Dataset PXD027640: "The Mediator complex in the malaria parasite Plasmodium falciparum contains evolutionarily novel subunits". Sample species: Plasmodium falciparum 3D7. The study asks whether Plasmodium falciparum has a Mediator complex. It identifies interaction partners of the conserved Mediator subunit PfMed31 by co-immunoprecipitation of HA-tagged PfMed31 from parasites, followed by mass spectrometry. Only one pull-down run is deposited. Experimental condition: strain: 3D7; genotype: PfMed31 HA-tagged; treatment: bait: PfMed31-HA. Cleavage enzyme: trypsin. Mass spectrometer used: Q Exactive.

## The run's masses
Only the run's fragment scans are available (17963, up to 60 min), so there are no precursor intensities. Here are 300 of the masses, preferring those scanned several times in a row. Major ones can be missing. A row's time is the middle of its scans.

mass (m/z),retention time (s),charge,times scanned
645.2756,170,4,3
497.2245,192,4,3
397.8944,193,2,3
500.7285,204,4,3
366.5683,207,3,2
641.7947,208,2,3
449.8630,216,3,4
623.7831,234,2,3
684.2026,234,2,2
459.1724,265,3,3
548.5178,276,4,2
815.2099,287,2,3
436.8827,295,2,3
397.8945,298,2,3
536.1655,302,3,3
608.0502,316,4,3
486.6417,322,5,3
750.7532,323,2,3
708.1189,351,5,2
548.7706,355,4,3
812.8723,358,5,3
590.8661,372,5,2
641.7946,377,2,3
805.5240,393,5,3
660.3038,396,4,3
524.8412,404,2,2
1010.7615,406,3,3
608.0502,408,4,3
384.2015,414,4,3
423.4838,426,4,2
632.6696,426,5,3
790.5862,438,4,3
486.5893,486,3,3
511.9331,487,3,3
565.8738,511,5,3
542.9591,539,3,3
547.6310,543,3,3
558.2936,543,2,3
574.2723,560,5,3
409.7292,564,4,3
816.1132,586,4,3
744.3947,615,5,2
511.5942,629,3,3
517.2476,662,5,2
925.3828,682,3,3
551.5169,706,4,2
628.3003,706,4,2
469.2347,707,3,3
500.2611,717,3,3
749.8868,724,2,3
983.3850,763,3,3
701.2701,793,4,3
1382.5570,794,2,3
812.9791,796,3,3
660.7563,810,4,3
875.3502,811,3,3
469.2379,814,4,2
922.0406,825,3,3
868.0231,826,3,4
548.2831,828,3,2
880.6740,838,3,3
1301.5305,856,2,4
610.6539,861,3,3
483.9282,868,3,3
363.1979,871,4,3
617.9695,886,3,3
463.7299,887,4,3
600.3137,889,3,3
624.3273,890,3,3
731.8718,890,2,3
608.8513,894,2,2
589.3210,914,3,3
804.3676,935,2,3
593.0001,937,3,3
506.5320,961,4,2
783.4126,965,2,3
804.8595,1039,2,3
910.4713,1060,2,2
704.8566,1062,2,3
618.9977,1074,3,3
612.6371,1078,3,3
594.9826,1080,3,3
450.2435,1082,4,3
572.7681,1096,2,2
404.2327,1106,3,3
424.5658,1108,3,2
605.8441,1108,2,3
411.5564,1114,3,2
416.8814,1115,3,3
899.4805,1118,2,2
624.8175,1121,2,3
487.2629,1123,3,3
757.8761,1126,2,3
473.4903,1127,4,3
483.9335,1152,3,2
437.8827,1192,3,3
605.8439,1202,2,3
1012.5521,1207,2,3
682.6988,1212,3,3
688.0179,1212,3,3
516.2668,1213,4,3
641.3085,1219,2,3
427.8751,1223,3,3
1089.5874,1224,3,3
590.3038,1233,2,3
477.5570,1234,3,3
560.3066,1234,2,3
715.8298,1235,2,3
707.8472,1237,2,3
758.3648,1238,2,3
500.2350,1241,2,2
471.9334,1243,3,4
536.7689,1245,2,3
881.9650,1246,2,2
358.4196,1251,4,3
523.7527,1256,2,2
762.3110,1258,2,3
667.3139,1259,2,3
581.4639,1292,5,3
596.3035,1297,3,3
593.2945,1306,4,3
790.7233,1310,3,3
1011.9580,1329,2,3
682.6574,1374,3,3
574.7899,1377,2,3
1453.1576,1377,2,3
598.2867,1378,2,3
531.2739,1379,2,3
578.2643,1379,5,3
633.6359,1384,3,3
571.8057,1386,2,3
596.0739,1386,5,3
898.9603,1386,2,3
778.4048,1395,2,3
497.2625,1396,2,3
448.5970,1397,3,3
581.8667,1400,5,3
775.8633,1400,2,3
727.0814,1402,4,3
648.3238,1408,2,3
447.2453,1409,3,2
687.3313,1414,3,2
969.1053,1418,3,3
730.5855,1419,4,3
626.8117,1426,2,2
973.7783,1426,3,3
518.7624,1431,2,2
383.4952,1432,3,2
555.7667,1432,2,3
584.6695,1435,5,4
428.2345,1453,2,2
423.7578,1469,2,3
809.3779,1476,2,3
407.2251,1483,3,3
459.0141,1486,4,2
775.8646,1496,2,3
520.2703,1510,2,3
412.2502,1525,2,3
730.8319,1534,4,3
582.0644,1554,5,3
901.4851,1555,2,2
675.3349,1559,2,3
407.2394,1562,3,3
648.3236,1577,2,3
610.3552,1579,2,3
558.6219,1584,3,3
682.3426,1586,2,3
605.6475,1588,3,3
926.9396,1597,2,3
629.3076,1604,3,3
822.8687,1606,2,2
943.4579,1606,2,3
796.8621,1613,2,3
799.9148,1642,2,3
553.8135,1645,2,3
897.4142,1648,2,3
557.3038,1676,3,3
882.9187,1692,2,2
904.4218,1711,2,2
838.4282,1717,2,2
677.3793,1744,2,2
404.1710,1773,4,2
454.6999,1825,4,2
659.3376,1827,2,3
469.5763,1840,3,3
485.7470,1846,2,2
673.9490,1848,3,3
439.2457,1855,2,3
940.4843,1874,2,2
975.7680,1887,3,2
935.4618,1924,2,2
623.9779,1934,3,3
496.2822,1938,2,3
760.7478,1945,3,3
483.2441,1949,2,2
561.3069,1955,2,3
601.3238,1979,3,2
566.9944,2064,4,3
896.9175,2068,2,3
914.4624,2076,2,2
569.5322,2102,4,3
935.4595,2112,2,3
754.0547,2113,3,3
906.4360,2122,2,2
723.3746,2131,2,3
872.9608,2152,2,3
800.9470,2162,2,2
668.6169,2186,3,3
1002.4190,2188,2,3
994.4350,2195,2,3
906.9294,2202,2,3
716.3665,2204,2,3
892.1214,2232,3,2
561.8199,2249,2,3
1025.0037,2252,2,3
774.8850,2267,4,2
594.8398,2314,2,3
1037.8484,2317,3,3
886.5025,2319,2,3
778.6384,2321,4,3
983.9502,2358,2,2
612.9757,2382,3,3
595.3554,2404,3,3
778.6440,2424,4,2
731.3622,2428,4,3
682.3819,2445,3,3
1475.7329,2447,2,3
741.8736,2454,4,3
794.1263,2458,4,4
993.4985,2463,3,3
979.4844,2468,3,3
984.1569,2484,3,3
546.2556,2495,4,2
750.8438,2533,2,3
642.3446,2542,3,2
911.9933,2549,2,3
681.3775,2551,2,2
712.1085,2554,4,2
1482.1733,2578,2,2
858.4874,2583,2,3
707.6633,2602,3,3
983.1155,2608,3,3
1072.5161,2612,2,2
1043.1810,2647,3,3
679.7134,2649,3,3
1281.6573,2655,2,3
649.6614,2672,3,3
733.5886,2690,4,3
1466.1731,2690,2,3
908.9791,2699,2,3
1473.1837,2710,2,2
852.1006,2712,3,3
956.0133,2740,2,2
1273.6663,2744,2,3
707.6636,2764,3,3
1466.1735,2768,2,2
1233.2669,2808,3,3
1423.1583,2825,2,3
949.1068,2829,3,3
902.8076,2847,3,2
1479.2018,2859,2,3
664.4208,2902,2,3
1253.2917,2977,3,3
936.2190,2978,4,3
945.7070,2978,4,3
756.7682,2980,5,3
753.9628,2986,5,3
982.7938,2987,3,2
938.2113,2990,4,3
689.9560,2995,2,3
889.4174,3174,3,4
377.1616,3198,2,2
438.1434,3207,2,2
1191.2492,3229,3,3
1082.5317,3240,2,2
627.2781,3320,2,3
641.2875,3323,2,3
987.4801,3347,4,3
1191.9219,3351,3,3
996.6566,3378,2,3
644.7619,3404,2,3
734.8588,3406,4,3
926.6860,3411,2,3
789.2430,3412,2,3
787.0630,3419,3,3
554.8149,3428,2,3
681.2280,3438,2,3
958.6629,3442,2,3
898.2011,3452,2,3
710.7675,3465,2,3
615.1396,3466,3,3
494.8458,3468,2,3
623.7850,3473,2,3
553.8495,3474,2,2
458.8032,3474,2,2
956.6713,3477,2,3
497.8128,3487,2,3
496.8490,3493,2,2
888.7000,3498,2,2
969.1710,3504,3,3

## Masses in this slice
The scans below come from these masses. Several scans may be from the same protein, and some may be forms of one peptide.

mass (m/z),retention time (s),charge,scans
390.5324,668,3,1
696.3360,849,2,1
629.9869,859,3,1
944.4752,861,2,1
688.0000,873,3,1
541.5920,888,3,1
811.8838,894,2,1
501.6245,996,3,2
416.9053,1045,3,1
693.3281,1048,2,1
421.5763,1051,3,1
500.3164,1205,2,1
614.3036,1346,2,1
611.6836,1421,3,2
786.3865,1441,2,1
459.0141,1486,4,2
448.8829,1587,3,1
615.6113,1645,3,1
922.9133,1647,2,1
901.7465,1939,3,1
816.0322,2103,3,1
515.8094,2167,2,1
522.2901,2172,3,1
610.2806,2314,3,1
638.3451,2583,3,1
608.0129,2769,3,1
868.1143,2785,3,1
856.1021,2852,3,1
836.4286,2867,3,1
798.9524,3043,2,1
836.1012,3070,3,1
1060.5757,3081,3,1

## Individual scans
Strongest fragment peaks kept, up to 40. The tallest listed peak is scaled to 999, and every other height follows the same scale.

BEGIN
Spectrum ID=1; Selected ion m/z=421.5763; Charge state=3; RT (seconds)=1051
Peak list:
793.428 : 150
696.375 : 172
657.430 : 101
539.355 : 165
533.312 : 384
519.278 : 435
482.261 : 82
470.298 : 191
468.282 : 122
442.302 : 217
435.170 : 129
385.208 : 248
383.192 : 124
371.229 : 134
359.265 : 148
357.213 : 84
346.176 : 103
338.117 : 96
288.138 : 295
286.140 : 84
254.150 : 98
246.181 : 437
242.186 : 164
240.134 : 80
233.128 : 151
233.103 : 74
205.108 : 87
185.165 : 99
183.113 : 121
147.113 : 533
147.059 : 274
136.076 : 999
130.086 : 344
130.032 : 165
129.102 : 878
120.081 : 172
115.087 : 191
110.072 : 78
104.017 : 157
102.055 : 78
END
Rank 1: LKEVPYC(pam)IVK (prob. 90%)
From: 60S ribosomal protein L7a (PF3D7_1424400, Q8ILL2)
Fragment matches:
m/z 136.076: Imm-Y
m/z 129.102: y1-H2O
m/z 147.113: y1
m/z 246.181: y2
m/z 533.312: y4
m/z 130.086: y1-NH3
m/z 288.138: internal C(pam)I
m/z 442.302: a4
m/z 470.298: b4
m/z 696.375: y5
m/z 242.186: b2
m/z 793.428: y6
m/z 359.265: y3
m/z 371.229: b3
m/z 435.170: internal PYC(pam)
m/z 338.117: internal YC(pam)
m/z 357.213: internal KEV
m/z 102.055: Imm-E

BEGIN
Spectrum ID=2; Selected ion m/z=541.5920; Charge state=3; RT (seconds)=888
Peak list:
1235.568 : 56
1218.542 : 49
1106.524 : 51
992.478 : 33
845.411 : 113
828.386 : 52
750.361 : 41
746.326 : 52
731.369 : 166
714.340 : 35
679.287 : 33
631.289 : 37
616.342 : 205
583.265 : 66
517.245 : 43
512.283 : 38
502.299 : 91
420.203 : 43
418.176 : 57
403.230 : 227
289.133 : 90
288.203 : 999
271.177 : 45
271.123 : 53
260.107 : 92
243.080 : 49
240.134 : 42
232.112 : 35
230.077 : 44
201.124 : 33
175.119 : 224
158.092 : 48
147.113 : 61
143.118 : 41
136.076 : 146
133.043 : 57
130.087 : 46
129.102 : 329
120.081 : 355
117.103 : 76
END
Rank 1: VC(cam)KENFNDNVDLR (prob. 99%)
From: 60S ribosomal protein L7a (PF3D7_1424400, Q8ILL2)
Fragment matches:
m/z 288.203: y2
m/z 120.081: Imm-F
m/z 403.230: y3
m/z 175.119: y1
m/z 616.342: y5
m/z 731.369: y6
m/z 845.411: y7
m/z 260.107: b2
m/z 502.299: y4
m/z 289.133: internal C(cam)K
m/z 133.043: Imm-C(cam)
m/z 418.176: internal C(cam)KE
m/z 1235.568: y10
m/z 828.386: y7-NH3
m/z 1106.524: y9
m/z 1218.542: y10-NH3
m/z 158.092: y1-NH3
m/z 271.177: y2-NH3
m/z 230.077: internal ND
m/z 517.245: b4
m/z 631.289: b5
m/z 232.112: a2
m/z 714.340: y6-NH3
m/z 992.478: y8

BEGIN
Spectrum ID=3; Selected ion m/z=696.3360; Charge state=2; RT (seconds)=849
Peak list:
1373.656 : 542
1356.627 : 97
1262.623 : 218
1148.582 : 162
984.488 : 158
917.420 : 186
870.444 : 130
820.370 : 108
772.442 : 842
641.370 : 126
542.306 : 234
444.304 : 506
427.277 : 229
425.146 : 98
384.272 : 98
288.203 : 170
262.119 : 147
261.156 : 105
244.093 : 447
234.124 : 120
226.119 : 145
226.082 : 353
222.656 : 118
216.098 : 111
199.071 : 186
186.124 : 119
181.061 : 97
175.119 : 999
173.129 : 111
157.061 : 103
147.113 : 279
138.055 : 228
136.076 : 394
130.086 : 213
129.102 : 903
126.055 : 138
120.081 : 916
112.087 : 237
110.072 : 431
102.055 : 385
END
Rank 1: ENFNDNVDLRR (prob. 98%)
From: 60S ribosomal protein L7a (PF3D7_1424400, Q8ILL2)
Fragment matches:
m/z 175.119: y1
m/z 120.081: Imm-F
m/z 772.442: y6
m/z 444.304: y3
m/z 244.093: b2
m/z 102.055: a1
m/z 226.082: b2-H2O
m/z 112.087: Imm-R-NH3
m/z 542.306: y4-NH3
m/z 427.277: y3-NH3
m/z 1262.623: y10
m/z 1148.582: y9
m/z 984.488: y8-NH3
m/z 262.119: internal NF
m/z 870.444: y7-NH3
m/z 641.370: y5-NH3
m/z 234.124: internal NF-CO
m/z 216.098: a2

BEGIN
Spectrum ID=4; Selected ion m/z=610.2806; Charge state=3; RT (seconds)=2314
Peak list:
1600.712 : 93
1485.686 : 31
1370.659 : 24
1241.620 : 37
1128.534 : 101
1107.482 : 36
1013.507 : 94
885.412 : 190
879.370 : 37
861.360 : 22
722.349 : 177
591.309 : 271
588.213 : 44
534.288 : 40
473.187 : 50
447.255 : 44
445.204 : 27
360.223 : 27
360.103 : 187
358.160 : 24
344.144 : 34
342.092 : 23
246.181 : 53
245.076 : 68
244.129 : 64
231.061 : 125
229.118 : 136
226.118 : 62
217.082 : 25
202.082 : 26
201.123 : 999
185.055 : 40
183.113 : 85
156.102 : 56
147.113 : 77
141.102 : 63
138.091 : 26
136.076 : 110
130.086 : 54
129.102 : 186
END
Rank 1: DLDDELDKYMGSSNVK (prob. 99%)
From: FoP domain-containing protein, putative (PF3D7_0519700, C0H4F1)
Fragment matches:
m/z 201.123: a2
m/z 591.309: y6
m/z 885.412: y8
m/z 360.103: internal DDE
m/z 129.102: y1-H2O
m/z 722.349: y7
m/z 229.118: b2
m/z 231.061: internal DD
m/z 136.076: Imm-Y
m/z 1128.534: y10
m/z 1013.507: y9
m/z 1600.712: y14
m/z 147.113: y1
m/z 245.076: internal DE
m/z 244.129: internal DK
m/z 130.086: y1-NH3
m/z 246.181: y2
m/z 473.187: internal LDDE
m/z 588.213: b5
m/z 447.255: y4
m/z 534.288: y5
m/z 1241.620: y11
m/z 1107.482: b9
m/z 344.144: b3
m/z 1485.686: y13
m/z 360.223: y3
m/z 202.082: internal SN
m/z 217.082: internal DE-CO
m/z 358.160: internal DEL
m/z 1370.659: y12
m/z 342.092: internal DDE-H2O

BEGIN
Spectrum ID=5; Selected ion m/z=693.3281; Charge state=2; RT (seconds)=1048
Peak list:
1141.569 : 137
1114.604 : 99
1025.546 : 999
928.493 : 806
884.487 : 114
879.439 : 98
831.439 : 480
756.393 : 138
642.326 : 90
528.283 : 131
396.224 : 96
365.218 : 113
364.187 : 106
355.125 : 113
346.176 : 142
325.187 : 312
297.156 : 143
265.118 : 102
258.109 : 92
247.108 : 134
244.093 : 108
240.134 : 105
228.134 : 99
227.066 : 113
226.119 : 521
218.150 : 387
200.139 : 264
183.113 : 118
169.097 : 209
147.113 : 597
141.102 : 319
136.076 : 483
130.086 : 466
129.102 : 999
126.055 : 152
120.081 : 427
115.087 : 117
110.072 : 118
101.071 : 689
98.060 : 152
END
Rank 1: EDQEKLDYFAK (prob. 90%)
From: 60S ribosomal protein L7a (PF3D7_1424400, Q8ILL2)
Fragment matches:
m/z 129.102: y1-H2O
m/z 101.071: Imm-Q
m/z 147.113: y1
m/z 136.076: Imm-Y
m/z 130.086: y1-NH3
m/z 120.081: Imm-F
m/z 218.150: y2
m/z 200.139: y2-H2O
m/z 756.393: y6
m/z 528.283: y4
m/z 884.487: y7
m/z 227.066: b2-H2O
m/z 365.218: y3
m/z 355.125: b3-H2O

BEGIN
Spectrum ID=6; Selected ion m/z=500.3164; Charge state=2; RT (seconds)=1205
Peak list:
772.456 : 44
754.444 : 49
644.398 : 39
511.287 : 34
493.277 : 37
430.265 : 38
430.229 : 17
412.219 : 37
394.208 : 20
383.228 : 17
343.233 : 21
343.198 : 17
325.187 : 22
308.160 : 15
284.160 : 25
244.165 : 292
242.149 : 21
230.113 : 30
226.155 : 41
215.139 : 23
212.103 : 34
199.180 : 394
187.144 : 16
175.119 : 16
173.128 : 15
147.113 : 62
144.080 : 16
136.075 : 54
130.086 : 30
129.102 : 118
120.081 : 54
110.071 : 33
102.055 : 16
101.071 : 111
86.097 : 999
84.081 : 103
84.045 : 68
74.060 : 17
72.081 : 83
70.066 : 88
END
Rank 1: LIQTISVPK isolated at M+1 (prob. 99%)
From: Uncharacterized protein (PF3D7_1327400, A0A5K1K8S4)
Fragment matches:
m/z 86.097: Imm-L/I
m/z 199.180: a2
m/z 244.165: y2
m/z 129.102: y1-H2O
m/z 101.071: Imm-Q
m/z 84.081: Imm-K-NH3
m/z 70.066: Imm-P
m/z 72.081: Imm-V
m/z 84.045: Imm-Q-NH3
m/z 147.113: y1
m/z 754.444: y7-H2O
m/z 772.456: y7
m/z 226.155: y2-H2O
m/z 644.398: y6
m/z 430.265: y4
m/z 212.103: internal QT-H2O
m/z 230.113: internal QT
m/z 130.086: y1-NH3
m/z 284.160: internal SVP
m/z 215.139: internal TI
m/z 325.187: internal IQT-H2O
m/z 343.233: y3
m/z 242.149: internal IQ
m/z 74.060: Imm-T
m/z 430.229: internal QTIS
m/z 343.198: internal IQT
m/z 187.144: internal TI-CO

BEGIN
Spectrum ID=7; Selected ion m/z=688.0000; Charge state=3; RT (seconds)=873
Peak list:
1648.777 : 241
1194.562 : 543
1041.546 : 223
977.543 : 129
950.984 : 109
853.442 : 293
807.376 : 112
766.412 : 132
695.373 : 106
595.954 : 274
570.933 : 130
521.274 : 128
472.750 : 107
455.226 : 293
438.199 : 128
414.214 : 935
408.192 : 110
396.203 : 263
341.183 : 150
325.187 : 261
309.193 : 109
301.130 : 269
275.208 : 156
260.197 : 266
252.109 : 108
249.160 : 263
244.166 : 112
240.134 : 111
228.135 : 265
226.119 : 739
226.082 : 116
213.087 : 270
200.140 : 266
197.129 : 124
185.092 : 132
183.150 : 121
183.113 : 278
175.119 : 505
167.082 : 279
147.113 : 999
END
Rank 1: IYHPDKNPDESANSSFIK (prob. 90%)
From: DnaJ protein, putative (PF3D7_0919100, Q8I2W2)
Fragment matches:
m/z 147.113: y1
m/z 414.214: b3
m/z 1194.562: y11
m/z 853.442: y8
m/z 455.226: internal PDKN
m/z 595.954: y16³⁺
m/z 260.197: y2
m/z 396.203: b3-H2O
m/z 249.160: a2
m/z 1648.777: y15
m/z 341.183: internal PDK
m/z 766.412: y7
m/z 695.373: y6

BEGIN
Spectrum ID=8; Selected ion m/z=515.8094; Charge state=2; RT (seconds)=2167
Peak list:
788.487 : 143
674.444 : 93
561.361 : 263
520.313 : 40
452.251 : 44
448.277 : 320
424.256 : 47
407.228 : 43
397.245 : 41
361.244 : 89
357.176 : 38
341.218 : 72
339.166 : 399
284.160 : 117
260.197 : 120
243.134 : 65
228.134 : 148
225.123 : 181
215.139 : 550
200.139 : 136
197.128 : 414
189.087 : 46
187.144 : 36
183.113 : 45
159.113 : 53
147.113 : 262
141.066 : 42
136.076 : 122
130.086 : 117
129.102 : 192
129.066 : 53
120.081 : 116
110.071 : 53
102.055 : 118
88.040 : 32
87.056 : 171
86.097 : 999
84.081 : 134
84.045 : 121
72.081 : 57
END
Rank 1: ELNLLSTIK (prob. 99%)
From: Uncharacterized protein (PF3D7_1327400, A0A5K1K8S4)
Fragment matches:
m/z 86.097: Imm-L/I
m/z 215.139: a2
m/z 339.166: b3-H2O
m/z 448.277: y4
m/z 561.361: y5
m/z 147.113: y1
m/z 129.102: y1-H2O
m/z 225.123: b2-H2O
m/z 87.056: Imm-N
m/z 228.134: internal LN
m/z 788.487: y7
m/z 200.139: internal LN-CO
m/z 84.081: Imm-K-NH3
m/z 84.045: Imm-E-H2O
m/z 260.197: y2
m/z 102.055: a1
m/z 130.086: y1-NH3
m/z 674.444: y6
m/z 361.244: y3
m/z 341.218: internal LNL
m/z 243.134: b2
m/z 189.087: internal ST
m/z 452.251: b4-H2O
m/z 357.176: b3

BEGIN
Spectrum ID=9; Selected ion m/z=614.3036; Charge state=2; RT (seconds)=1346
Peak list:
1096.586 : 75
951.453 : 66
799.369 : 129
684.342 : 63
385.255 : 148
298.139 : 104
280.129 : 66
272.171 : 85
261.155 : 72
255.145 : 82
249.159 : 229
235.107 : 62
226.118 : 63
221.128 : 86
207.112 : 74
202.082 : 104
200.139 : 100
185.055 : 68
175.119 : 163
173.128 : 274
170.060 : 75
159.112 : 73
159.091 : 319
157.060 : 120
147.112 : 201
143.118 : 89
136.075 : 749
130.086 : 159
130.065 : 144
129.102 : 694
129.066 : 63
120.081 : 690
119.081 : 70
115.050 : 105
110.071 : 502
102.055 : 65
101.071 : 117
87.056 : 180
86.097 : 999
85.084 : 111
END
Rank 1: YLSVFNDQNK (prob. 90%)
From: Uncharacterized protein (PF3D7_1327400, A0A5K1K8S4)
Fragment matches:
m/z 86.097: Imm-L/I
m/z 136.075: Imm-Y
m/z 129.102: y1-H2O
m/z 120.081: Imm-F
m/z 249.159: a2
m/z 147.112: y1
m/z 87.056: Imm-N
m/z 130.086: y1-NH3
m/z 101.071: Imm-Q
m/z 261.155: y2
m/z 951.453: y8

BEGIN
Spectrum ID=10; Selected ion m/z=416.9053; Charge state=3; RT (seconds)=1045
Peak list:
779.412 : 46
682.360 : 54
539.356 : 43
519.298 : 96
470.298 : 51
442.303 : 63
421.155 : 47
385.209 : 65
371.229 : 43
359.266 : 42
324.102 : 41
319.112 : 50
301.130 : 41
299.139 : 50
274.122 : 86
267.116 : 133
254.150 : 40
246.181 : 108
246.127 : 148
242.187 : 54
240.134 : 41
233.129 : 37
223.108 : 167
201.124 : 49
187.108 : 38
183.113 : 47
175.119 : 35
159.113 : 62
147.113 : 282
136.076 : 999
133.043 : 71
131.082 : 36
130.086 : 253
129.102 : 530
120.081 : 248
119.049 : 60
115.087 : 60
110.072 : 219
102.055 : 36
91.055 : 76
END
Against scan 1, the neutral mass is about 14.01 Da lighter. The peaks in common include scan 1's b2, b3, b4, y1, y2 and y3. Moved by the same mass: scan 1's y4 to 519.298, y5 to 682.360, y6 to 779.412.
Rank 1: LKEVPYC(cam)IVK (prob. 99%)
From: 60S ribosomal protein L7a (PF3D7_1424400, Q8ILL2)
Fragment matches:
m/z 136.076: Imm-Y
m/z 129.102: y1-H2O
m/z 147.113: y1
m/z 130.086: y1-NH3
m/z 246.127: internal C(cam)I-CO
m/z 246.181: y2
m/z 519.298: y4
m/z 274.122: internal C(cam)I
m/z 133.043: Imm-C(cam)
m/z 442.303: a4
m/z 242.187: b2
m/z 682.360: y5
m/z 470.298: b4
m/z 421.155: internal PYC(cam)
m/z 779.412: y6
m/z 371.229: b3
m/z 359.266: y3
m/z 324.102: internal YC(cam)
m/z 102.055: Imm-E

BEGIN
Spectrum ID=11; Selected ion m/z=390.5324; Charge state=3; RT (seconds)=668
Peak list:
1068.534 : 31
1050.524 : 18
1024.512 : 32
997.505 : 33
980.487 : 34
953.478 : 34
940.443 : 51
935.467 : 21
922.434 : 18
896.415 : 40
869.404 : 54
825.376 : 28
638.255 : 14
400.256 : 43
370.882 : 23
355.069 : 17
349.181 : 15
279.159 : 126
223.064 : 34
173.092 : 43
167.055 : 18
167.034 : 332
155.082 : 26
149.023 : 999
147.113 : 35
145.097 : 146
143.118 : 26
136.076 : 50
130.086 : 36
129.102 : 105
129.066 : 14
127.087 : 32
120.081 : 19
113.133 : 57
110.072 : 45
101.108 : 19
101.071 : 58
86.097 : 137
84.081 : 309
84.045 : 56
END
Rank 1: unidentified

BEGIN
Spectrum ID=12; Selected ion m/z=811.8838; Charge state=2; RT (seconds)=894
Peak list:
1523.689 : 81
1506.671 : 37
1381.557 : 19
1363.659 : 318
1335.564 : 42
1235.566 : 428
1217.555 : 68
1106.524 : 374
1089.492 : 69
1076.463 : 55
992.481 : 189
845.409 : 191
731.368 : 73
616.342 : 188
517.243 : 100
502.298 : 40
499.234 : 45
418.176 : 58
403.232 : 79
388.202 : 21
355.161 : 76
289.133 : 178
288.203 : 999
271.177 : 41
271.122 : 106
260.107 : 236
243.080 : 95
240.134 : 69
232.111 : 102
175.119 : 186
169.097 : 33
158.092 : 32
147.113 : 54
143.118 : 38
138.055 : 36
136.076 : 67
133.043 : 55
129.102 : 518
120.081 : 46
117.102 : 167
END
Same neutral mass as scan 2, in a different charge state and at about the same time. Recurring here: that scan's y3, y4, y5, y6, y7, y8, y9 and y10.
Rank 1: VC(cam)KENFNDNVDLR (prob. 99%)
From: 60S ribosomal protein L7a (PF3D7_1424400, Q8ILL2)
Fragment matches:
m/z 288.203: y2
m/z 1235.566: y10
m/z 1106.524: y9
m/z 1363.659: y11
m/z 260.107: b2
m/z 845.409: y7
m/z 992.481: y8
m/z 616.342: y5
m/z 175.119: y1
m/z 289.133: internal C(cam)K
m/z 232.111: a2
m/z 517.243: b4
m/z 1523.689: y12
m/z 403.232: y3
m/z 731.368: y6
m/z 1089.492: y9-NH3
m/z 1217.555: y10-H2O
m/z 418.176: internal C(cam)KE
m/z 133.043: Imm-C(cam)
m/z 120.081: Imm-F
m/z 499.234: b4-H2O
m/z 1335.564: b11
m/z 271.177: y2-NH3
m/z 502.298: y4
m/z 1506.671: y12-NH3
m/z 158.092: y1-NH3
m/z 388.202: b3

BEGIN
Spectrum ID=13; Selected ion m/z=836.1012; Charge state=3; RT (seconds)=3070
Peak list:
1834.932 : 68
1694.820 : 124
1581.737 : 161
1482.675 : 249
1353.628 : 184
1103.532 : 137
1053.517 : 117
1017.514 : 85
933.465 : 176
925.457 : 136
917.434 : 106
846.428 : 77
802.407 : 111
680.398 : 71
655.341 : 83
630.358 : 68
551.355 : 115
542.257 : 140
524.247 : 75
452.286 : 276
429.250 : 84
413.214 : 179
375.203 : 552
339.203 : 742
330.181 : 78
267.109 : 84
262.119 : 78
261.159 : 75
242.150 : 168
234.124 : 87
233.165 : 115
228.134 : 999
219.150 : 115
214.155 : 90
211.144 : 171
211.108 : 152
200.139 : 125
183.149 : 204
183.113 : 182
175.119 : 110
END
Rank 1: LNFVPLQIVESYSVDFIEHEK (prob. 99%)
From: Heptatricopeptide repeat and RAP domain-containing protein, putative (PF3D7_0105200, Q8I289)
Fragment matches:
m/z 228.134: b2
m/z 339.203: internal PLQ
m/z 375.203: b3
m/z 452.286: internal PLQI
m/z 1482.675: y12
m/z 183.149: internal PL-CO
m/z 1353.628: y11
m/z 413.214: y3
m/z 211.144: internal PL
m/z 242.150: internal LQ
m/z 1581.737: y13
m/z 211.108: b2-NH3
m/z 542.257: y4
m/z 1103.532: y9
m/z 200.139: a2
m/z 1694.820: y14
m/z 233.165: internal FI-CO
m/z 551.355: internal PLQIV
m/z 802.407: y6
m/z 917.434: y7
m/z 214.155: internal LQ-CO
m/z 234.124: internal NF-CO
m/z 267.109: internal EH
m/z 655.341: y5
m/z 262.119: internal NF
m/z 524.247: y4-H2O
m/z 261.159: internal FI
m/z 680.398: internal PLQIVE
m/z 1834.932: b16-NH3

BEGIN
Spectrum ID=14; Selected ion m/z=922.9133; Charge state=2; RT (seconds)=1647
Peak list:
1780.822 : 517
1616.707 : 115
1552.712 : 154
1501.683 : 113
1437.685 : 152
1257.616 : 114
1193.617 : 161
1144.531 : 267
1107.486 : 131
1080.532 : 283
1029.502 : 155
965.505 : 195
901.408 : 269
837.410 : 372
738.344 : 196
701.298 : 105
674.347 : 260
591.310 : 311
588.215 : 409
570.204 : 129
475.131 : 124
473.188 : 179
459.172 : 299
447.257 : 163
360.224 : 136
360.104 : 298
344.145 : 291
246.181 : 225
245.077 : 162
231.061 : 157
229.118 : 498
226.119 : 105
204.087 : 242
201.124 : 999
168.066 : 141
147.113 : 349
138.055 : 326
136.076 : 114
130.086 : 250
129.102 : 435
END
Relative to scan 4, this peptide measures about 15.99 Da heavier. The peaks in common include that scan's b3, b5, b9, y1, y2, y3, y4 and y6. Moved by the same mass: scan 4's y7 to 738.344, y8 to 901.408, y9 to 1029.502, y10 to 1144.531, y11 to 1257.616.
Rank 1: DLDDELDKYM(ox)GSSNVK (prob. 99%)
From: FoP domain-containing protein, putative (PF3D7_0519700, C0H4F1)
Fragment matches:
m/z 201.124: a2
m/z 229.118: b2
m/z 129.102: y1-H2O
m/z 588.215: b5
m/z 837.410: y8-CH4SO
m/z 147.113: y1
m/z 591.310: y6
m/z 459.172: b4
m/z 360.104: internal DDE
m/z 344.145: b3
m/z 1080.532: y10-CH4SO
m/z 901.408: y8
m/z 1144.531: y10
m/z 674.347: y7-CH4SO
m/z 130.086: y1-NH3
m/z 246.181: y2
m/z 738.344: y7
m/z 965.505: y9-CH4SO
m/z 473.188: internal LDDE
m/z 447.257: y4
m/z 245.077: internal DE
m/z 1193.617: y11-CH4SO
m/z 231.061: internal DD
m/z 1029.502: y9
m/z 1552.712: y14-CH4SO
m/z 1437.685: y13-CH4SO
m/z 360.224: y3
m/z 1107.486: b9
m/z 570.204: b5-H2O
m/z 1616.707: y14
m/z 1257.616: y11
m/z 136.076: Imm-Y
m/z 1501.683: y13
m/z 701.298: b6

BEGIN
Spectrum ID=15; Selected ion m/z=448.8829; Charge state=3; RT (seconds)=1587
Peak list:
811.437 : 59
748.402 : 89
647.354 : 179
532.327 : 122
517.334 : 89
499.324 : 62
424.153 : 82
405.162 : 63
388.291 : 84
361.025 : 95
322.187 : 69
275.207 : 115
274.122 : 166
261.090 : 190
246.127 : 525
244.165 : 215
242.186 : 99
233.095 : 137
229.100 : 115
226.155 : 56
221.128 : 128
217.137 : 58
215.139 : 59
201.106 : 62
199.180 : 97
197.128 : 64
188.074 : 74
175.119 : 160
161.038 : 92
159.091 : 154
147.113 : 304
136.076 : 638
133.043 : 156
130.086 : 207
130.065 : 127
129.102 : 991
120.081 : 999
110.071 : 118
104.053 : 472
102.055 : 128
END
Rank 1: C(cam)IMEYMELKK (prob. 99%)
From: Uncharacterized protein (PF3D7_1327400, A0A5K1K8S4)
Fragment matches:
m/z 129.102: y1-H2O
m/z 136.076: Imm-Y
m/z 246.127: a2
m/z 104.053: Imm-M
m/z 147.113: y1
m/z 130.086: y1-NH3
m/z 274.122: b2
m/z 133.043: a1
m/z 102.055: Imm-E
m/z 275.207: y2
m/z 517.334: y4
m/z 388.291: y3
m/z 424.153: internal MEY
m/z 405.162: b3
m/z 499.324: y4-H2O
m/z 811.437: y6

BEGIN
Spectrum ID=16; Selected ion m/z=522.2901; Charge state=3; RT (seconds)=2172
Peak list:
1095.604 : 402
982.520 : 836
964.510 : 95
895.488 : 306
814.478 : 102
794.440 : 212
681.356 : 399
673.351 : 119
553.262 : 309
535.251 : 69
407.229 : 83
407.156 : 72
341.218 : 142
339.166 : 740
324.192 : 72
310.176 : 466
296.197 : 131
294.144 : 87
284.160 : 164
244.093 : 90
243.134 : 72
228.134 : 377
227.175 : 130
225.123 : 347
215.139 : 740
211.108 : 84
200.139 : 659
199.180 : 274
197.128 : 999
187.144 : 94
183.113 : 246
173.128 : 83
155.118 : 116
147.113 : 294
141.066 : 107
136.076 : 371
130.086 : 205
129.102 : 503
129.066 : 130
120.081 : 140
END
Against scan 8, this peptide measures about 534.24 Da heavier. Recurring here: scan 8's b2 and y1. Shifted by that mass: that scan's y2 to 794.440 (y6 here), y3 to 895.488 (y7 here), y4 to 982.520 (y8 here), y5 to 1095.604 (y9 here).
Rank 1: ELNLLSTIKNEYK (prob. 99%)
From: Uncharacterized protein (PF3D7_1327400, A0A5K1K8S4)
Fragment matches:
m/z 982.520: y8
m/z 215.139: a2
m/z 339.166: b3-H2O
m/z 200.139: internal LN-CO
m/z 129.102: y1-H2O
m/z 310.176: y2
m/z 1095.604: y9
m/z 681.356: y5
m/z 228.134: internal LN
m/z 136.076: Imm-Y
m/z 225.123: b2-H2O
m/z 553.262: y4
m/z 895.488: y7
m/z 147.113: y1
m/z 199.180: internal LL-CO
m/z 794.440: y6
m/z 130.086: y1-NH3
m/z 341.218: internal LNL
m/z 227.175: internal LL
m/z 964.510: y8-H2O
m/z 244.093: internal NE
m/z 211.108: y3-H2O²⁺
m/z 407.156: internal NEY
m/z 243.134: b2
m/z 535.251: y4-H2O

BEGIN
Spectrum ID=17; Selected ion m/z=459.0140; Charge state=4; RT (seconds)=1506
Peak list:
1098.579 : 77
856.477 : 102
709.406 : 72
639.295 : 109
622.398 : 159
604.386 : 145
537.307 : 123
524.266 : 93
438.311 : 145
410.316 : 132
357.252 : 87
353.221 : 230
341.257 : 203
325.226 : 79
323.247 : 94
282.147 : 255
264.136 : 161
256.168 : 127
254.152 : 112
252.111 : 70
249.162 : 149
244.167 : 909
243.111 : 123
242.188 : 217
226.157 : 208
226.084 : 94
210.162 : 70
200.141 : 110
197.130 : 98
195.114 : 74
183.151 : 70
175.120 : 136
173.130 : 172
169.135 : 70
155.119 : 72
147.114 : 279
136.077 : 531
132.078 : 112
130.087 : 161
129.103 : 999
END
Rank 1: LKVPPSINQFNHTLPK (prob. 99%)
From: 60S ribosomal protein L7a (PF3D7_1424400, Q8ILL2)
Fragment matches:
m/z 129.103: y1-H2O
m/z 244.167: y2
m/z 147.114: y1
m/z 282.147: internal PPS
m/z 242.188: b2
m/z 226.157: y2-H2O
m/z 341.257: b3
m/z 130.087: y1-NH3
m/z 264.136: internal PPS-H2O
m/z 622.398: b6
m/z 604.386: b6-H2O
m/z 438.311: b4
m/z 410.316: a4
m/z 856.477: y7
m/z 323.247: b3-H2O
m/z 357.252: y3
m/z 325.226: internal KVP
m/z 1098.579: y9
m/z 709.406: y6

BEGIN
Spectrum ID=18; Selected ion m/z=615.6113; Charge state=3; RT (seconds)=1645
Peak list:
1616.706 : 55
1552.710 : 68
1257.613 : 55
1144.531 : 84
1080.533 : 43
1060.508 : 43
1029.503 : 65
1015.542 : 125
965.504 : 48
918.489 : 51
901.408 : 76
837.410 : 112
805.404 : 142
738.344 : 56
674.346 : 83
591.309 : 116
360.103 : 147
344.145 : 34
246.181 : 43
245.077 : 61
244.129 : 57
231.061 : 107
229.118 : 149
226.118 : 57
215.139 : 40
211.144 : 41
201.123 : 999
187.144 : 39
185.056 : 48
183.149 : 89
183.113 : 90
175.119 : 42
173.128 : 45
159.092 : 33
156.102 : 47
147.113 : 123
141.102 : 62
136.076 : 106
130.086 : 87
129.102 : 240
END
Same neutral mass as scan 14, at another charge and at about the same time. Shared peaks include scan 14's y2, y6, y7, y8, y9, y10, y11 and y14.
Rank 1: DLDDELDKYM(ox)GSSNVK (prob. 99%)
From: FoP domain-containing protein, putative (PF3D7_0519700, C0H4F1)
Fragment matches:
m/z 201.123: a2
m/z 129.102: y1-H2O
m/z 229.118: b2
m/z 360.103: internal DDE
m/z 147.113: y1
m/z 591.309: y6
m/z 837.410: y8-CH4SO
m/z 231.061: internal DD
m/z 136.076: Imm-Y
m/z 130.086: y1-NH3
m/z 1144.531: y10
m/z 674.346: y7-CH4SO
m/z 901.408: y8
m/z 1552.710: y14-CH4SO
m/z 1029.503: y9
m/z 245.077: internal DE
m/z 244.129: internal DK
m/z 738.344: y7
m/z 1257.613: y11
m/z 1616.706: y14
m/z 965.504: y9-CH4SO
m/z 246.181: y2
m/z 1080.533: y10-CH4SO
m/z 344.145: b3

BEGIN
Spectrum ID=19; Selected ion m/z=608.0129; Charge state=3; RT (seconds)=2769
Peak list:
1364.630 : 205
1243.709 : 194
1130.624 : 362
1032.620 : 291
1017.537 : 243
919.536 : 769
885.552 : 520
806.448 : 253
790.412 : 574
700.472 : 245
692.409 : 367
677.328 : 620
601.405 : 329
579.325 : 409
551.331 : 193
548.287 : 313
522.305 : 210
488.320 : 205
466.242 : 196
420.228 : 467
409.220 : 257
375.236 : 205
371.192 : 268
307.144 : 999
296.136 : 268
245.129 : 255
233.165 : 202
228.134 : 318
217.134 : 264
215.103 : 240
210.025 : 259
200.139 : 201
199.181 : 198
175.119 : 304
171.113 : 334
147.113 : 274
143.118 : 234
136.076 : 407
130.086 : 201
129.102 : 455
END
Rank 1: IGIGTHLINILEQLC(cam)K (prob. 99%)
From: N-alpha-acetyltransferase 40 (PF3D7_1323300, Q8IE83)
Fragment matches:
m/z 307.144: y2
m/z 919.536: b9
m/z 677.328: y5
m/z 790.412: y6
m/z 420.228: y3
m/z 129.102: y1-H2O
m/z 579.325: b6
m/z 692.409: b7
m/z 1130.624: y9
m/z 171.113: b2
m/z 228.134: internal IN
m/z 548.287: y4
m/z 1032.620: b10
m/z 147.113: y1
m/z 371.192: internal LEQ
m/z 296.136: internal GTH
m/z 409.220: internal IGTH
m/z 1017.537: y8
m/z 143.118: a2
m/z 130.086: y1-NH3
m/z 200.139: internal IN-CO
m/z 1243.709: y10
m/z 551.331: a6
Likely co-fragmented peptide: VDIGQVLLSIR, 2+, precursor 606.87. Ions: y1 175.119, b2 215.103, y3 375.236, y4 488.320, y5 601.405, y6 700.472, y8 885.552

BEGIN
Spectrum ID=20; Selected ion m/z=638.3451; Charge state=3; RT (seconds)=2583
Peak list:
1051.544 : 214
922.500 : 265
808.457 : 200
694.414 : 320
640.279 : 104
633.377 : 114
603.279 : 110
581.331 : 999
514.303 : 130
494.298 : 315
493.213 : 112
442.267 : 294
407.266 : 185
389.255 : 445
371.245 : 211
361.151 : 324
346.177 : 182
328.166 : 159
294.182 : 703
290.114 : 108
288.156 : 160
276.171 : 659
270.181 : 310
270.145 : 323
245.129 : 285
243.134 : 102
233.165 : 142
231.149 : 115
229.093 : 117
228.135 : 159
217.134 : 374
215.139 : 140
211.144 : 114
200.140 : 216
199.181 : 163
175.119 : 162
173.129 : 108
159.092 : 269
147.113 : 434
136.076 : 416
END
Rank 1: FKLPFTQENNISSLFK (prob. 99%)
From: Uncharacterized protein (PF3D7_1327400, A0A5K1K8S4)
Fragment matches:
m/z 581.331: y5
m/z 294.182: y2
m/z 276.171: b2
m/z 389.255: b3
m/z 147.113: y1
m/z 217.134: internal PF-CO
m/z 270.145: internal ISS-H2O
m/z 694.414: y6
m/z 494.298: y4
m/z 245.129: internal PF
m/z 922.500: y8
m/z 200.140: internal NI-CO
m/z 1051.544: y9
m/z 371.245: b3-H2O
m/z 808.457: y7
m/z 407.266: y3
m/z 346.177: internal PFT
m/z 288.156: internal ISS
m/z 228.135: internal NI
m/z 328.166: internal PFT-H2O
m/z 229.093: internal NN
m/z 633.377: b5
m/z 211.144: internal LP
m/z 603.279: internal PFTQE

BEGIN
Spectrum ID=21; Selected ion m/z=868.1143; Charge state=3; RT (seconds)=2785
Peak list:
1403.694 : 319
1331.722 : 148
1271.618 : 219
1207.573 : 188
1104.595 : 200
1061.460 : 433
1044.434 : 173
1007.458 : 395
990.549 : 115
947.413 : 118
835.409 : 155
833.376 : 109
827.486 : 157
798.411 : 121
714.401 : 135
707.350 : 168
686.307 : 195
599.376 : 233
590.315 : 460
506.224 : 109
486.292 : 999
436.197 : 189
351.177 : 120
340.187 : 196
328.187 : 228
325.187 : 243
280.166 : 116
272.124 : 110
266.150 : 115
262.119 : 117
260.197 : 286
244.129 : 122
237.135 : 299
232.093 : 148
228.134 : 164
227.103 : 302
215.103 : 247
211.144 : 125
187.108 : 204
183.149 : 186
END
Rank 1: VHNFGMFNNPLNINYLDIPEIK (prob. 90%)
From: Uncharacterized protein (PF3D7_1327400, A0A5K1K8S4)
Fragment matches:
m/z 486.292: y4
m/z 1061.460: b9
m/z 227.103: internal PE
m/z 237.135: b2
m/z 260.197: y2
m/z 325.187: internal NPL
m/z 599.376: y5
m/z 1104.595: y9
m/z 340.187: internal IPE
m/z 686.307: b6
m/z 183.149: internal PL-CO
m/z 1044.434: b9-NH3
m/z 228.134: internal LN
m/z 827.486: y7
m/z 1331.722: y11
m/z 714.401: y6
m/z 211.144: internal PL
m/z 351.177: b3
m/z 947.413: b8
m/z 262.119: internal NF
m/z 990.549: y8
m/z 506.224: internal NYLD
m/z 833.376: b7

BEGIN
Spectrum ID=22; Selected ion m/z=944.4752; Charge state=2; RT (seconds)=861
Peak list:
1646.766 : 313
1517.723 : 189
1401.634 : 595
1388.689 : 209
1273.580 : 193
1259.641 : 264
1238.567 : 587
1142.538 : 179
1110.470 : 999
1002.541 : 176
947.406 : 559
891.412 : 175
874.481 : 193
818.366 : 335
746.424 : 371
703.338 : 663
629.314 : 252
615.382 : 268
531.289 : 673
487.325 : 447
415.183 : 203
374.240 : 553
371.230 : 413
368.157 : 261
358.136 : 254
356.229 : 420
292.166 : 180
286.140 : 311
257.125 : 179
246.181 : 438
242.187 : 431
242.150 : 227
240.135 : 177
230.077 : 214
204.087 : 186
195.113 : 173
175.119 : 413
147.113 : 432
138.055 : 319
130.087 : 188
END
Rank 1: IKEEEEQQQMQIQVK (prob. 99%)
From: Uncharacterized protein (PF3D7_1327400, A0A5K1K8S4)
Fragment matches:
m/z 1401.634: b11
m/z 374.240: y3
m/z 487.325: y4
m/z 246.181: y2
m/z 147.113: y1
m/z 242.187: b2
m/z 356.229: y3-H2O
m/z 371.230: b3
m/z 746.424: y6
m/z 1646.766: y13
m/z 615.382: y5
m/z 1259.641: y10
m/z 629.314: b5
m/z 242.150: internal QI
m/z 1388.689: y11
m/z 874.481: y7
m/z 1273.580: b10
m/z 1517.723: y12
m/z 130.087: y1-NH3
m/z 1142.538: b9
m/z 257.125: internal QQ
m/z 1002.541: y8

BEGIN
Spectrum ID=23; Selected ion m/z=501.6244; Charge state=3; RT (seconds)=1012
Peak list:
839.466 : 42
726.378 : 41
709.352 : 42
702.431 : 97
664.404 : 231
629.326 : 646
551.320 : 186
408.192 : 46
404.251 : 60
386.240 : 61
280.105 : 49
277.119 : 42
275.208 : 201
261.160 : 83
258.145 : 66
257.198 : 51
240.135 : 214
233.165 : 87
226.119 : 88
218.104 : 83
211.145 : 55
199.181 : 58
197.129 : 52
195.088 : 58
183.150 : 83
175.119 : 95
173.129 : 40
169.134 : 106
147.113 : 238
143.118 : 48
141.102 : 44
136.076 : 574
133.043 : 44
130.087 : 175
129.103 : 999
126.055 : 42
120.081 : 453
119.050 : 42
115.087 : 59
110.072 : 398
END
Rank 1: TGIKDNPLIFEKK (prob. 99%)
From: 60S ribosomal protein L7a (PF3D7_1424400, Q8ILL2)
Fragment matches:
m/z 129.103: y1-H2O
m/z 629.326: b6
m/z 120.081: Imm-F
m/z 147.113: y1
m/z 664.404: y5
m/z 275.208: y2
m/z 551.320: y4
m/z 130.087: y1-NH3
m/z 233.165: internal IF-CO
m/z 183.150: internal PL-CO
m/z 261.160: internal IF
m/z 258.145: b5²⁺
m/z 386.240: y3-H2O
m/z 404.251: y3
m/z 211.145: internal PL
m/z 257.198: y2-H2O
m/z 709.352: b7-NH3
m/z 277.119: internal FE
m/z 839.466: b8
m/z 726.378: b7

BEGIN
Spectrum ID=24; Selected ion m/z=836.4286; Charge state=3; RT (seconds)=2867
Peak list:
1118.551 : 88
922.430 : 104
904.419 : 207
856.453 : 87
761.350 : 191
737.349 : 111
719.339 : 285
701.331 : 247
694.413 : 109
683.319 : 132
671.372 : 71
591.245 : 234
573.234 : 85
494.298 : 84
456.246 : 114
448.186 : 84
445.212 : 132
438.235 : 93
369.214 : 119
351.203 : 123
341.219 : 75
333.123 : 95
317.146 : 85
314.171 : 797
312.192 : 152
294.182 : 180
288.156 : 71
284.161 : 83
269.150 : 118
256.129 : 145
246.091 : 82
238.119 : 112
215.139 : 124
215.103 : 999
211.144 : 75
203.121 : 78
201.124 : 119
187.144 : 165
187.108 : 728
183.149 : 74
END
Rank 1: no reliable match

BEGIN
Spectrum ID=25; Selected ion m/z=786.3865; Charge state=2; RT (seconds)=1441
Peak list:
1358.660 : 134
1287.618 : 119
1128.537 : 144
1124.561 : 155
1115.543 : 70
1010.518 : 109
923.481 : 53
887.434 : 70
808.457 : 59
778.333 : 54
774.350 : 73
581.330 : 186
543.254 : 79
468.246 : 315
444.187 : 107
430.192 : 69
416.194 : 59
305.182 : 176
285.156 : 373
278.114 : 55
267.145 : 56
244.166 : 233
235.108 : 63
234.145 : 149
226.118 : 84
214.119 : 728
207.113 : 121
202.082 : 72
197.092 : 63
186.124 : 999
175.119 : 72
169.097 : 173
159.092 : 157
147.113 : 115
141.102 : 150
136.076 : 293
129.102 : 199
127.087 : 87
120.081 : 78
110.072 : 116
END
Rank 1: NVAYNSDNIIYASK (prob. 99%)
From: Uncharacterized protein (PF3D7_1327400, A0A5K1K8S4)
Fragment matches:
m/z 186.124: a2
m/z 214.119: b2
m/z 285.156: b3
m/z 468.246: y4
m/z 136.076: Imm-Y
m/z 129.102: y1-H2O
m/z 581.330: y5
m/z 305.182: y3
m/z 1124.561: y10
m/z 234.145: y2
m/z 1358.660: y12
m/z 207.113: internal AY-CO
m/z 1287.618: y11
m/z 147.113: y1
m/z 1010.518: y9
m/z 202.082: internal NS
m/z 430.192: internal SDNI
m/z 197.092: b2-NH3
m/z 235.108: internal AY
m/z 808.457: y7
m/z 267.145: b3-H2O
m/z 278.114: internal YN
m/z 923.481: y8

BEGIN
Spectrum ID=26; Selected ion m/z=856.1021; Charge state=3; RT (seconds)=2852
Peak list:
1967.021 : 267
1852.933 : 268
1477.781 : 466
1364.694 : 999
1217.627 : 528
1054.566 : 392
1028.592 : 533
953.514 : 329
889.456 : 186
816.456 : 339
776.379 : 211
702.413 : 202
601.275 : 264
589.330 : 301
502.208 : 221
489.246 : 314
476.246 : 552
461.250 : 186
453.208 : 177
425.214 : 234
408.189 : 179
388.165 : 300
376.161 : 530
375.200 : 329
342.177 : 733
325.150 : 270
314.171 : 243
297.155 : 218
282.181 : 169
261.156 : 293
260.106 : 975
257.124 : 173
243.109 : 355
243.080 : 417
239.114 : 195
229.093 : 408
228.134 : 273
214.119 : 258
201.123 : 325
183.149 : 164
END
Rank 1: MQQNVINNFIFYTHNLLTNNK (prob. 99%)
From: Uncharacterized protein (PF3D7_1327400, A0A5K1K8S4)
Fragment matches:
m/z 1364.694: y11
m/z 260.106: b2
m/z 342.177: internal QNV
m/z 476.246: y4
m/z 376.161: internal NNF
m/z 1217.627: y10
m/z 1477.781: y12
m/z 243.080: b2-NH3
m/z 229.093: internal NN
m/z 1054.566: y9
m/z 243.109: internal QN
m/z 816.456: y7
m/z 953.514: y8
m/z 375.200: y3
m/z 489.246: internal INNF
m/z 589.330: y5
m/z 388.165: b3
m/z 261.156: y2
m/z 228.134: internal IN
m/z 1852.933: y15
m/z 601.275: b5
m/z 214.119: internal NV
m/z 502.208: b4
m/z 702.413: y6
m/z 239.114: internal TH
m/z 257.124: internal QQ

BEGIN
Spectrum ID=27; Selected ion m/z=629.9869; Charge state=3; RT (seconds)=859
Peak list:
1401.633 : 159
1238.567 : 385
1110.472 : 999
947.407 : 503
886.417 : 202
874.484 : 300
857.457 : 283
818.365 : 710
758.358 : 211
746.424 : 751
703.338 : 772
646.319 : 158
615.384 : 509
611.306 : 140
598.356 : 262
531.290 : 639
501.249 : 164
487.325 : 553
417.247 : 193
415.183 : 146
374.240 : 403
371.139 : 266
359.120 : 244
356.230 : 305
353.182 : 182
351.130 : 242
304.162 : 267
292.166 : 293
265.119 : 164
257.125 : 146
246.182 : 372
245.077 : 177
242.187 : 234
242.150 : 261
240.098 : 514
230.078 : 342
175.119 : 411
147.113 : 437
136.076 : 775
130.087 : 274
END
Same neutral mass as scan 22, in a different charge state and at about the same time. The peaks in common include scan 22's b11, y1, y2, y3, y4, y5, y6 and y7.
Rank 1: IKEEEEQQQMQIQVK (prob. 99%)
From: Uncharacterized protein (PF3D7_1327400, A0A5K1K8S4)
Fragment matches:
m/z 746.424: y6
m/z 487.325: y4
m/z 615.384: y5
m/z 147.113: y1
m/z 374.240: y3
m/z 246.182: y2
m/z 356.230: y3-H2O
m/z 874.484: y7
m/z 857.457: y7-NH3
m/z 130.087: y1-NH3
m/z 598.356: y5-NH3
m/z 242.187: b2
m/z 758.358: b6
m/z 886.417: b7
m/z 501.249: internal QMQI
m/z 1401.633: b11
m/z 611.306: b5-H2O

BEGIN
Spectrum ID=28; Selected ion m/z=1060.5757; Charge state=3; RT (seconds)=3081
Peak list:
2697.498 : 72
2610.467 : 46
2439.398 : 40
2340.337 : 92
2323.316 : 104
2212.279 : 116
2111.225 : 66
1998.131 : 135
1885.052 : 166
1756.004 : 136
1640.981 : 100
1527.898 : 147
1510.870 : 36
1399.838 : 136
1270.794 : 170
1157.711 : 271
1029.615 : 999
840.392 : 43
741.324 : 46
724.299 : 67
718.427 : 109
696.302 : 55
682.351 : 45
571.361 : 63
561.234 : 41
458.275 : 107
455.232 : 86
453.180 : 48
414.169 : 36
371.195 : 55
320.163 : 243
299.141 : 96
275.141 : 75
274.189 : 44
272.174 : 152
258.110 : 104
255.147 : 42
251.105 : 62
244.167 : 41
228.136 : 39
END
Rank 1: VGYYSGNVQTLLEDIQELKPTLFISVPR (prob. 99%)
From: Long-chain-fatty-acid--CoA ligase (PF3D7_0525100, Q8I3L4)
Fragment matches:
m/z 1029.615: y9
m/z 1157.711: y10
m/z 320.163: b3
m/z 1270.794: y11
m/z 1885.052: y16
m/z 272.174: y2
m/z 1527.898: y13
m/z 1399.838: y12
m/z 1756.004: y15
m/z 1998.131: y17
m/z 2212.279: y19
m/z 718.427: y6
m/z 458.275: y4
m/z 2323.316: y20-NH3
m/z 258.110: internal QE
m/z 1640.981: y14
m/z 2340.337: y20
m/z 2697.498: y24
m/z 724.299: b7-NH3
m/z 2111.225: y18
m/z 571.361: y5
m/z 251.105: internal YS
m/z 371.195: internal IQE
m/z 741.324: b7
m/z 2610.467: y23
m/z 840.392: b8
m/z 255.147: y2-NH3
m/z 2439.398: y21
m/z 228.136: internal VQ
m/z 1510.870: y13-NH3
m/z 414.169: internal YYS

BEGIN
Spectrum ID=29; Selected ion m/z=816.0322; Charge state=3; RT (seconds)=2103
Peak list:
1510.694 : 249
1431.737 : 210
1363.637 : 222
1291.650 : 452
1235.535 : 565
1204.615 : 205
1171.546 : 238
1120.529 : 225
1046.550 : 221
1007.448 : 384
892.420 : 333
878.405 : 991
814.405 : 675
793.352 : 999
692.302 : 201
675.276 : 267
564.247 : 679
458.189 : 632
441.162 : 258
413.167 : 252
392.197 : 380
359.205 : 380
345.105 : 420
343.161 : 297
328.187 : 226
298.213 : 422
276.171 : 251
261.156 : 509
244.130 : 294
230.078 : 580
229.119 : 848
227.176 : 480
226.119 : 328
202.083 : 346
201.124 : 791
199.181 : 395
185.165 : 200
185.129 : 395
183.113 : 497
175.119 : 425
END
Rank 1: LDNDLDSYFKNNDVTQGDMNK (prob. 99%)
From: FoP domain-containing protein, putative (PF3D7_0519700, C0H4F1)
Fragment matches:
m/z 793.352: y7
m/z 229.119: b2
m/z 201.124: a2
m/z 564.247: y5
m/z 458.189: b4
m/z 230.078: internal DN
m/z 1235.535: y11
m/z 261.156: y2
m/z 345.105: internal DND
m/z 1007.448: y9
m/z 392.197: y3
m/z 202.083: internal DN-CO
m/z 892.420: y8
m/z 343.161: b3
m/z 244.130: y2-NH3
m/z 675.276: y6-NH3
m/z 441.162: b4-NH3
m/z 276.171: internal FK
m/z 1510.694: y13
m/z 1363.637: y12
m/z 692.302: y6

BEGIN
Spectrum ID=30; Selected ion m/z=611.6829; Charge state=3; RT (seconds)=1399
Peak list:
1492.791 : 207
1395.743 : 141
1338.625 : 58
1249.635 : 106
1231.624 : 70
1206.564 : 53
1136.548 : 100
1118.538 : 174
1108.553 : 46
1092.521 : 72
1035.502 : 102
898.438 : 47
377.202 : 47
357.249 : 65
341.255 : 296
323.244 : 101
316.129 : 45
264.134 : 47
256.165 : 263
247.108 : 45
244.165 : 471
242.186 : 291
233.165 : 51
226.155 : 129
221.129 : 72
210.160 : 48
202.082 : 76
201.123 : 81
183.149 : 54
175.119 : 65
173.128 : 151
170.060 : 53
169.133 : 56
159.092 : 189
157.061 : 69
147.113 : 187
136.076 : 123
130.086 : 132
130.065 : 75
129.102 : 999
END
The same neutral mass as scan 17, at another charge, but 2 min earlier. The peaks in common include scan 17's b2, b3, y1, y2 and y3.
Rank 1: LKVPPSINQFNHTLPK (prob. 90%)
From: 60S ribosomal protein L7a (PF3D7_1424400, Q8ILL2)
Fragment matches:
m/z 129.102: y1-H2O
m/z 244.165: y2
m/z 341.255: b3
m/z 242.186: b2
m/z 1492.791: y13
m/z 147.113: y1
m/z 1395.743: y12
m/z 130.086: y1-NH3
m/z 226.155: y2-H2O
m/z 323.244: b3-H2O
m/z 357.249: y3

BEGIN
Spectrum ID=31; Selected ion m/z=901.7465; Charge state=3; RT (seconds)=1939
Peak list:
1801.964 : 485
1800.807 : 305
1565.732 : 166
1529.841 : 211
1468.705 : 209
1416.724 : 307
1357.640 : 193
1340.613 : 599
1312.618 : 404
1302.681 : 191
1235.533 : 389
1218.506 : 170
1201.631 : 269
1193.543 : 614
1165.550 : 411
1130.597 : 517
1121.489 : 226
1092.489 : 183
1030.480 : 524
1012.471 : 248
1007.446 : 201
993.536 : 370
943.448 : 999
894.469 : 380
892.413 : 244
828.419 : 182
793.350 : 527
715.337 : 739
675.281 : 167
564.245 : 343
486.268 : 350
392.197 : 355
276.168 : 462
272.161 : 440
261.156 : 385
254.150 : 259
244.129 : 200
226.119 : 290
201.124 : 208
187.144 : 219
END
Against scan 29, the neutral mass is about 257.14 Da heavier. The peaks in common include that scan's y2, y3, y5, y7, y8, y9 and y11. Moved by the same mass: scan 29's b2 to 486.268 (b4 here), b4 to 715.337 (b6 here).
Rank 1: TRLDNDLDSYFKNNDVTQGDMNK (prob. 99%)
From: FoP domain-containing protein, putative (PF3D7_0519700, C0H4F1)
Fragment matches:
m/z 943.448: b8
m/z 715.337: b6
m/z 1193.543: b10
m/z 1340.613: b11
m/z 793.350: y7
m/z 1030.480: b9
m/z 276.168: internal FK
m/z 1165.550: a10
m/z 1312.618: a11
m/z 1235.533: y11
m/z 261.156: y2
m/z 392.197: y3
m/z 486.268: b4
m/z 564.245: y5
m/z 1012.471: b9-H2O
m/z 892.413: y8
m/z 1121.489: y10
m/z 1468.705: b12
m/z 201.124: internal VT
m/z 1007.446: y9
m/z 244.129: y2-NH3
m/z 828.419: b7
m/z 1218.506: y11-NH3
m/z 675.281: y6-NH3
m/z 1565.732: b13-NH3

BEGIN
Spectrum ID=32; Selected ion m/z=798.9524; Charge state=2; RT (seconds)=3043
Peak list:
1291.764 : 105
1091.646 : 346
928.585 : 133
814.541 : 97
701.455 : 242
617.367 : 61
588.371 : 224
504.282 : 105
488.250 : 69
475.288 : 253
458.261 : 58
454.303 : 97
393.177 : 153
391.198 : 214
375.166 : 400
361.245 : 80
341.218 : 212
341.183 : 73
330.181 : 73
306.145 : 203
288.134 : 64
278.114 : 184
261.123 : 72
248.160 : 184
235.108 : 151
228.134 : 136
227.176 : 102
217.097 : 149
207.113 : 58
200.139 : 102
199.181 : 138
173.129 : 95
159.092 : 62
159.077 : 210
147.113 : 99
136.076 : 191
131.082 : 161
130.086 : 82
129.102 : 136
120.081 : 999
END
Rank 1: SAFSIYNILLNITK (prob. 99%)
From: N-alpha-acetyltransferase 40 (PF3D7_1323300, Q8IE83)
Fragment matches:
m/z 120.081: Imm-F
m/z 375.166: b4-H2O
m/z 1091.646: y9
m/z 475.288: y4
m/z 701.455: y6
m/z 588.371: y5
m/z 391.198: internal IYN
m/z 341.218: internal NIL
m/z 159.077: b2
m/z 306.145: b3
m/z 136.076: Imm-Y
m/z 248.160: y2
m/z 278.114: internal YN
m/z 131.082: a2
m/z 393.177: b4
m/z 235.108: internal FS
m/z 217.097: internal FS-H2O
m/z 199.181: internal IL-CO
m/z 129.102: y1-H2O
m/z 228.134: internal NI
m/z 928.585: y8
m/z 1291.764: y11
m/z 504.282: internal IYNI
m/z 227.176: internal IL
m/z 200.139: internal NI-CO
m/z 147.113: y1
m/z 454.303: internal NILL
m/z 814.541: y7
m/z 130.086: y1-NH3
m/z 361.245: y3
m/z 488.250: b5-H2O
m/z 288.134: b3-H2O
m/z 207.113: internal FS-CO
m/z 458.261: y4-NH3

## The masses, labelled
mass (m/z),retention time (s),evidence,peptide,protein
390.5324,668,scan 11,not assigned,-
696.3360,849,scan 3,ENFNDNVDLRR,60S ribosomal protein L7a (Q8ILL2)
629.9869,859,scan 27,IKEEEEQQQMQIQVK,Uncharacterized protein (A0A5K1K8S4)
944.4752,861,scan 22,IKEEEEQQQMQIQVK,Uncharacterized protein (A0A5K1K8S4)
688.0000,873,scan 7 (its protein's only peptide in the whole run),IYHPDKNPDESANSSFIK,"DnaJ protein, putative (Q8I2W2) (rests on one peptide)"
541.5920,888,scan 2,VC(cam)KENFNDNVDLR,60S ribosomal protein L7a (Q8ILL2)
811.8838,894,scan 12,VC(cam)KENFNDNVDLR,60S ribosomal protein L7a (Q8ILL2)
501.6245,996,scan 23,TGIKDNPLIFEKK,60S ribosomal protein L7a (Q8ILL2)
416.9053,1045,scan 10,LKEVPYC(cam)IVK,60S ribosomal protein L7a (Q8ILL2)
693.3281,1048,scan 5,EDQEKLDYFAK,60S ribosomal protein L7a (Q8ILL2)
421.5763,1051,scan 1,LKEVPYC(pam)IVK,60S ribosomal protein L7a (Q8ILL2)
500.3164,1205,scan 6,LIQTISVPK isolated at M+1,Uncharacterized protein (A0A5K1K8S4)
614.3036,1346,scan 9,YLSVFNDQNK,Uncharacterized protein (A0A5K1K8S4)
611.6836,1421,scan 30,LKVPPSINQFNHTLPK,60S ribosomal protein L7a (Q8ILL2)
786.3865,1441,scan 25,NVAYNSDNIIYASK,Uncharacterized protein (A0A5K1K8S4)
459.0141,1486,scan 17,LKVPPSINQFNHTLPK,60S ribosomal protein L7a (Q8ILL2)
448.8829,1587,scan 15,C(cam)IMEYMELKK,Uncharacterized protein (A0A5K1K8S4)
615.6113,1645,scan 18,DLDDELDKYM(ox)GSSNVK,"FoP domain-containing protein, putative (C0H4F1)"
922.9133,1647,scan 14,DLDDELDKYM(ox)GSSNVK,"FoP domain-containing protein, putative (C0H4F1)"
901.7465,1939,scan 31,TRLDNDLDSYFKNNDVTQGDMNK,"FoP domain-containing protein, putative (C0H4F1)"
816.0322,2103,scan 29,LDNDLDSYFKNNDVTQGDMNK,"FoP domain-containing protein, putative (C0H4F1)"
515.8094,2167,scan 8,ELNLLSTIK,Uncharacterized protein (A0A5K1K8S4)
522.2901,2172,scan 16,ELNLLSTIKNEYK,Uncharacterized protein (A0A5K1K8S4)
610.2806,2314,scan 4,DLDDELDKYMGSSNVK,"FoP domain-containing protein, putative (C0H4F1)"
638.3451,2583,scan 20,FKLPFTQENNISSLFK,Uncharacterized protein (A0A5K1K8S4)
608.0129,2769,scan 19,IGIGTHLINILEQLC(cam)K,N-alpha-acetyltransferase 40 (Q8IE83)
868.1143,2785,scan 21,VHNFGMFNNPLNINYLDIPEIK,Uncharacterized protein (A0A5K1K8S4)
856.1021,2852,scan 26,MQQNVINNFIFYTHNLLTNNK,Uncharacterized protein (A0A5K1K8S4)
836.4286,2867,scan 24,not assigned,-
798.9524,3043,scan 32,SAFSIYNILLNITK,N-alpha-acetyltransferase 40 (Q8IE83)
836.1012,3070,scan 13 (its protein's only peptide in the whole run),LNFVPLQIVESYSVDFIEHEK,"Heptatricopeptide repeat and RAP domain-containing protein, putative (Q8I289) (rests on one peptide)"
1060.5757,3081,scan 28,VGYYSGNVQTLLEDIQELKPTLFISVPR,Long-chain-fatty-acid--CoA ligase (Q8I3L4)

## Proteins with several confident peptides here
- Scans 1, 2, 3, 5, 10, 12, 17, 23 and 30: 6 peptides of 60S ribosomal protein L7a (PF3D7_1424400, Q8ILL2). These scans cover residues 37-49, 88-103, 189-198 and 223-247 of its 283 residues.
- Scans 4, 14, 18, 29 and 31: 3 peptides of FoP domain-containing protein, putative (PF3D7_0519700, C0H4F1). These scans cover residues 147-185 of its 192 residues.
- Scans 6, 8, 9, 15, 16, 20, 21, 22, 25, 26 and 27: 10 peptides of Uncharacterized protein (PF3D7_1327400, A0A5K1K8S4). These scans cover residues 40-52, 60-83, 89-103, 151-172, 200-220, 229-237, 251-266 and 289-298 of its 302 residues.
- Scans 19 and 32: 2 peptides of N-alpha-acetyltransferase 40 (PF3D7_1323300, Q8IE83). These scans cover residues 115-128 and 278-293 of its 352 residues.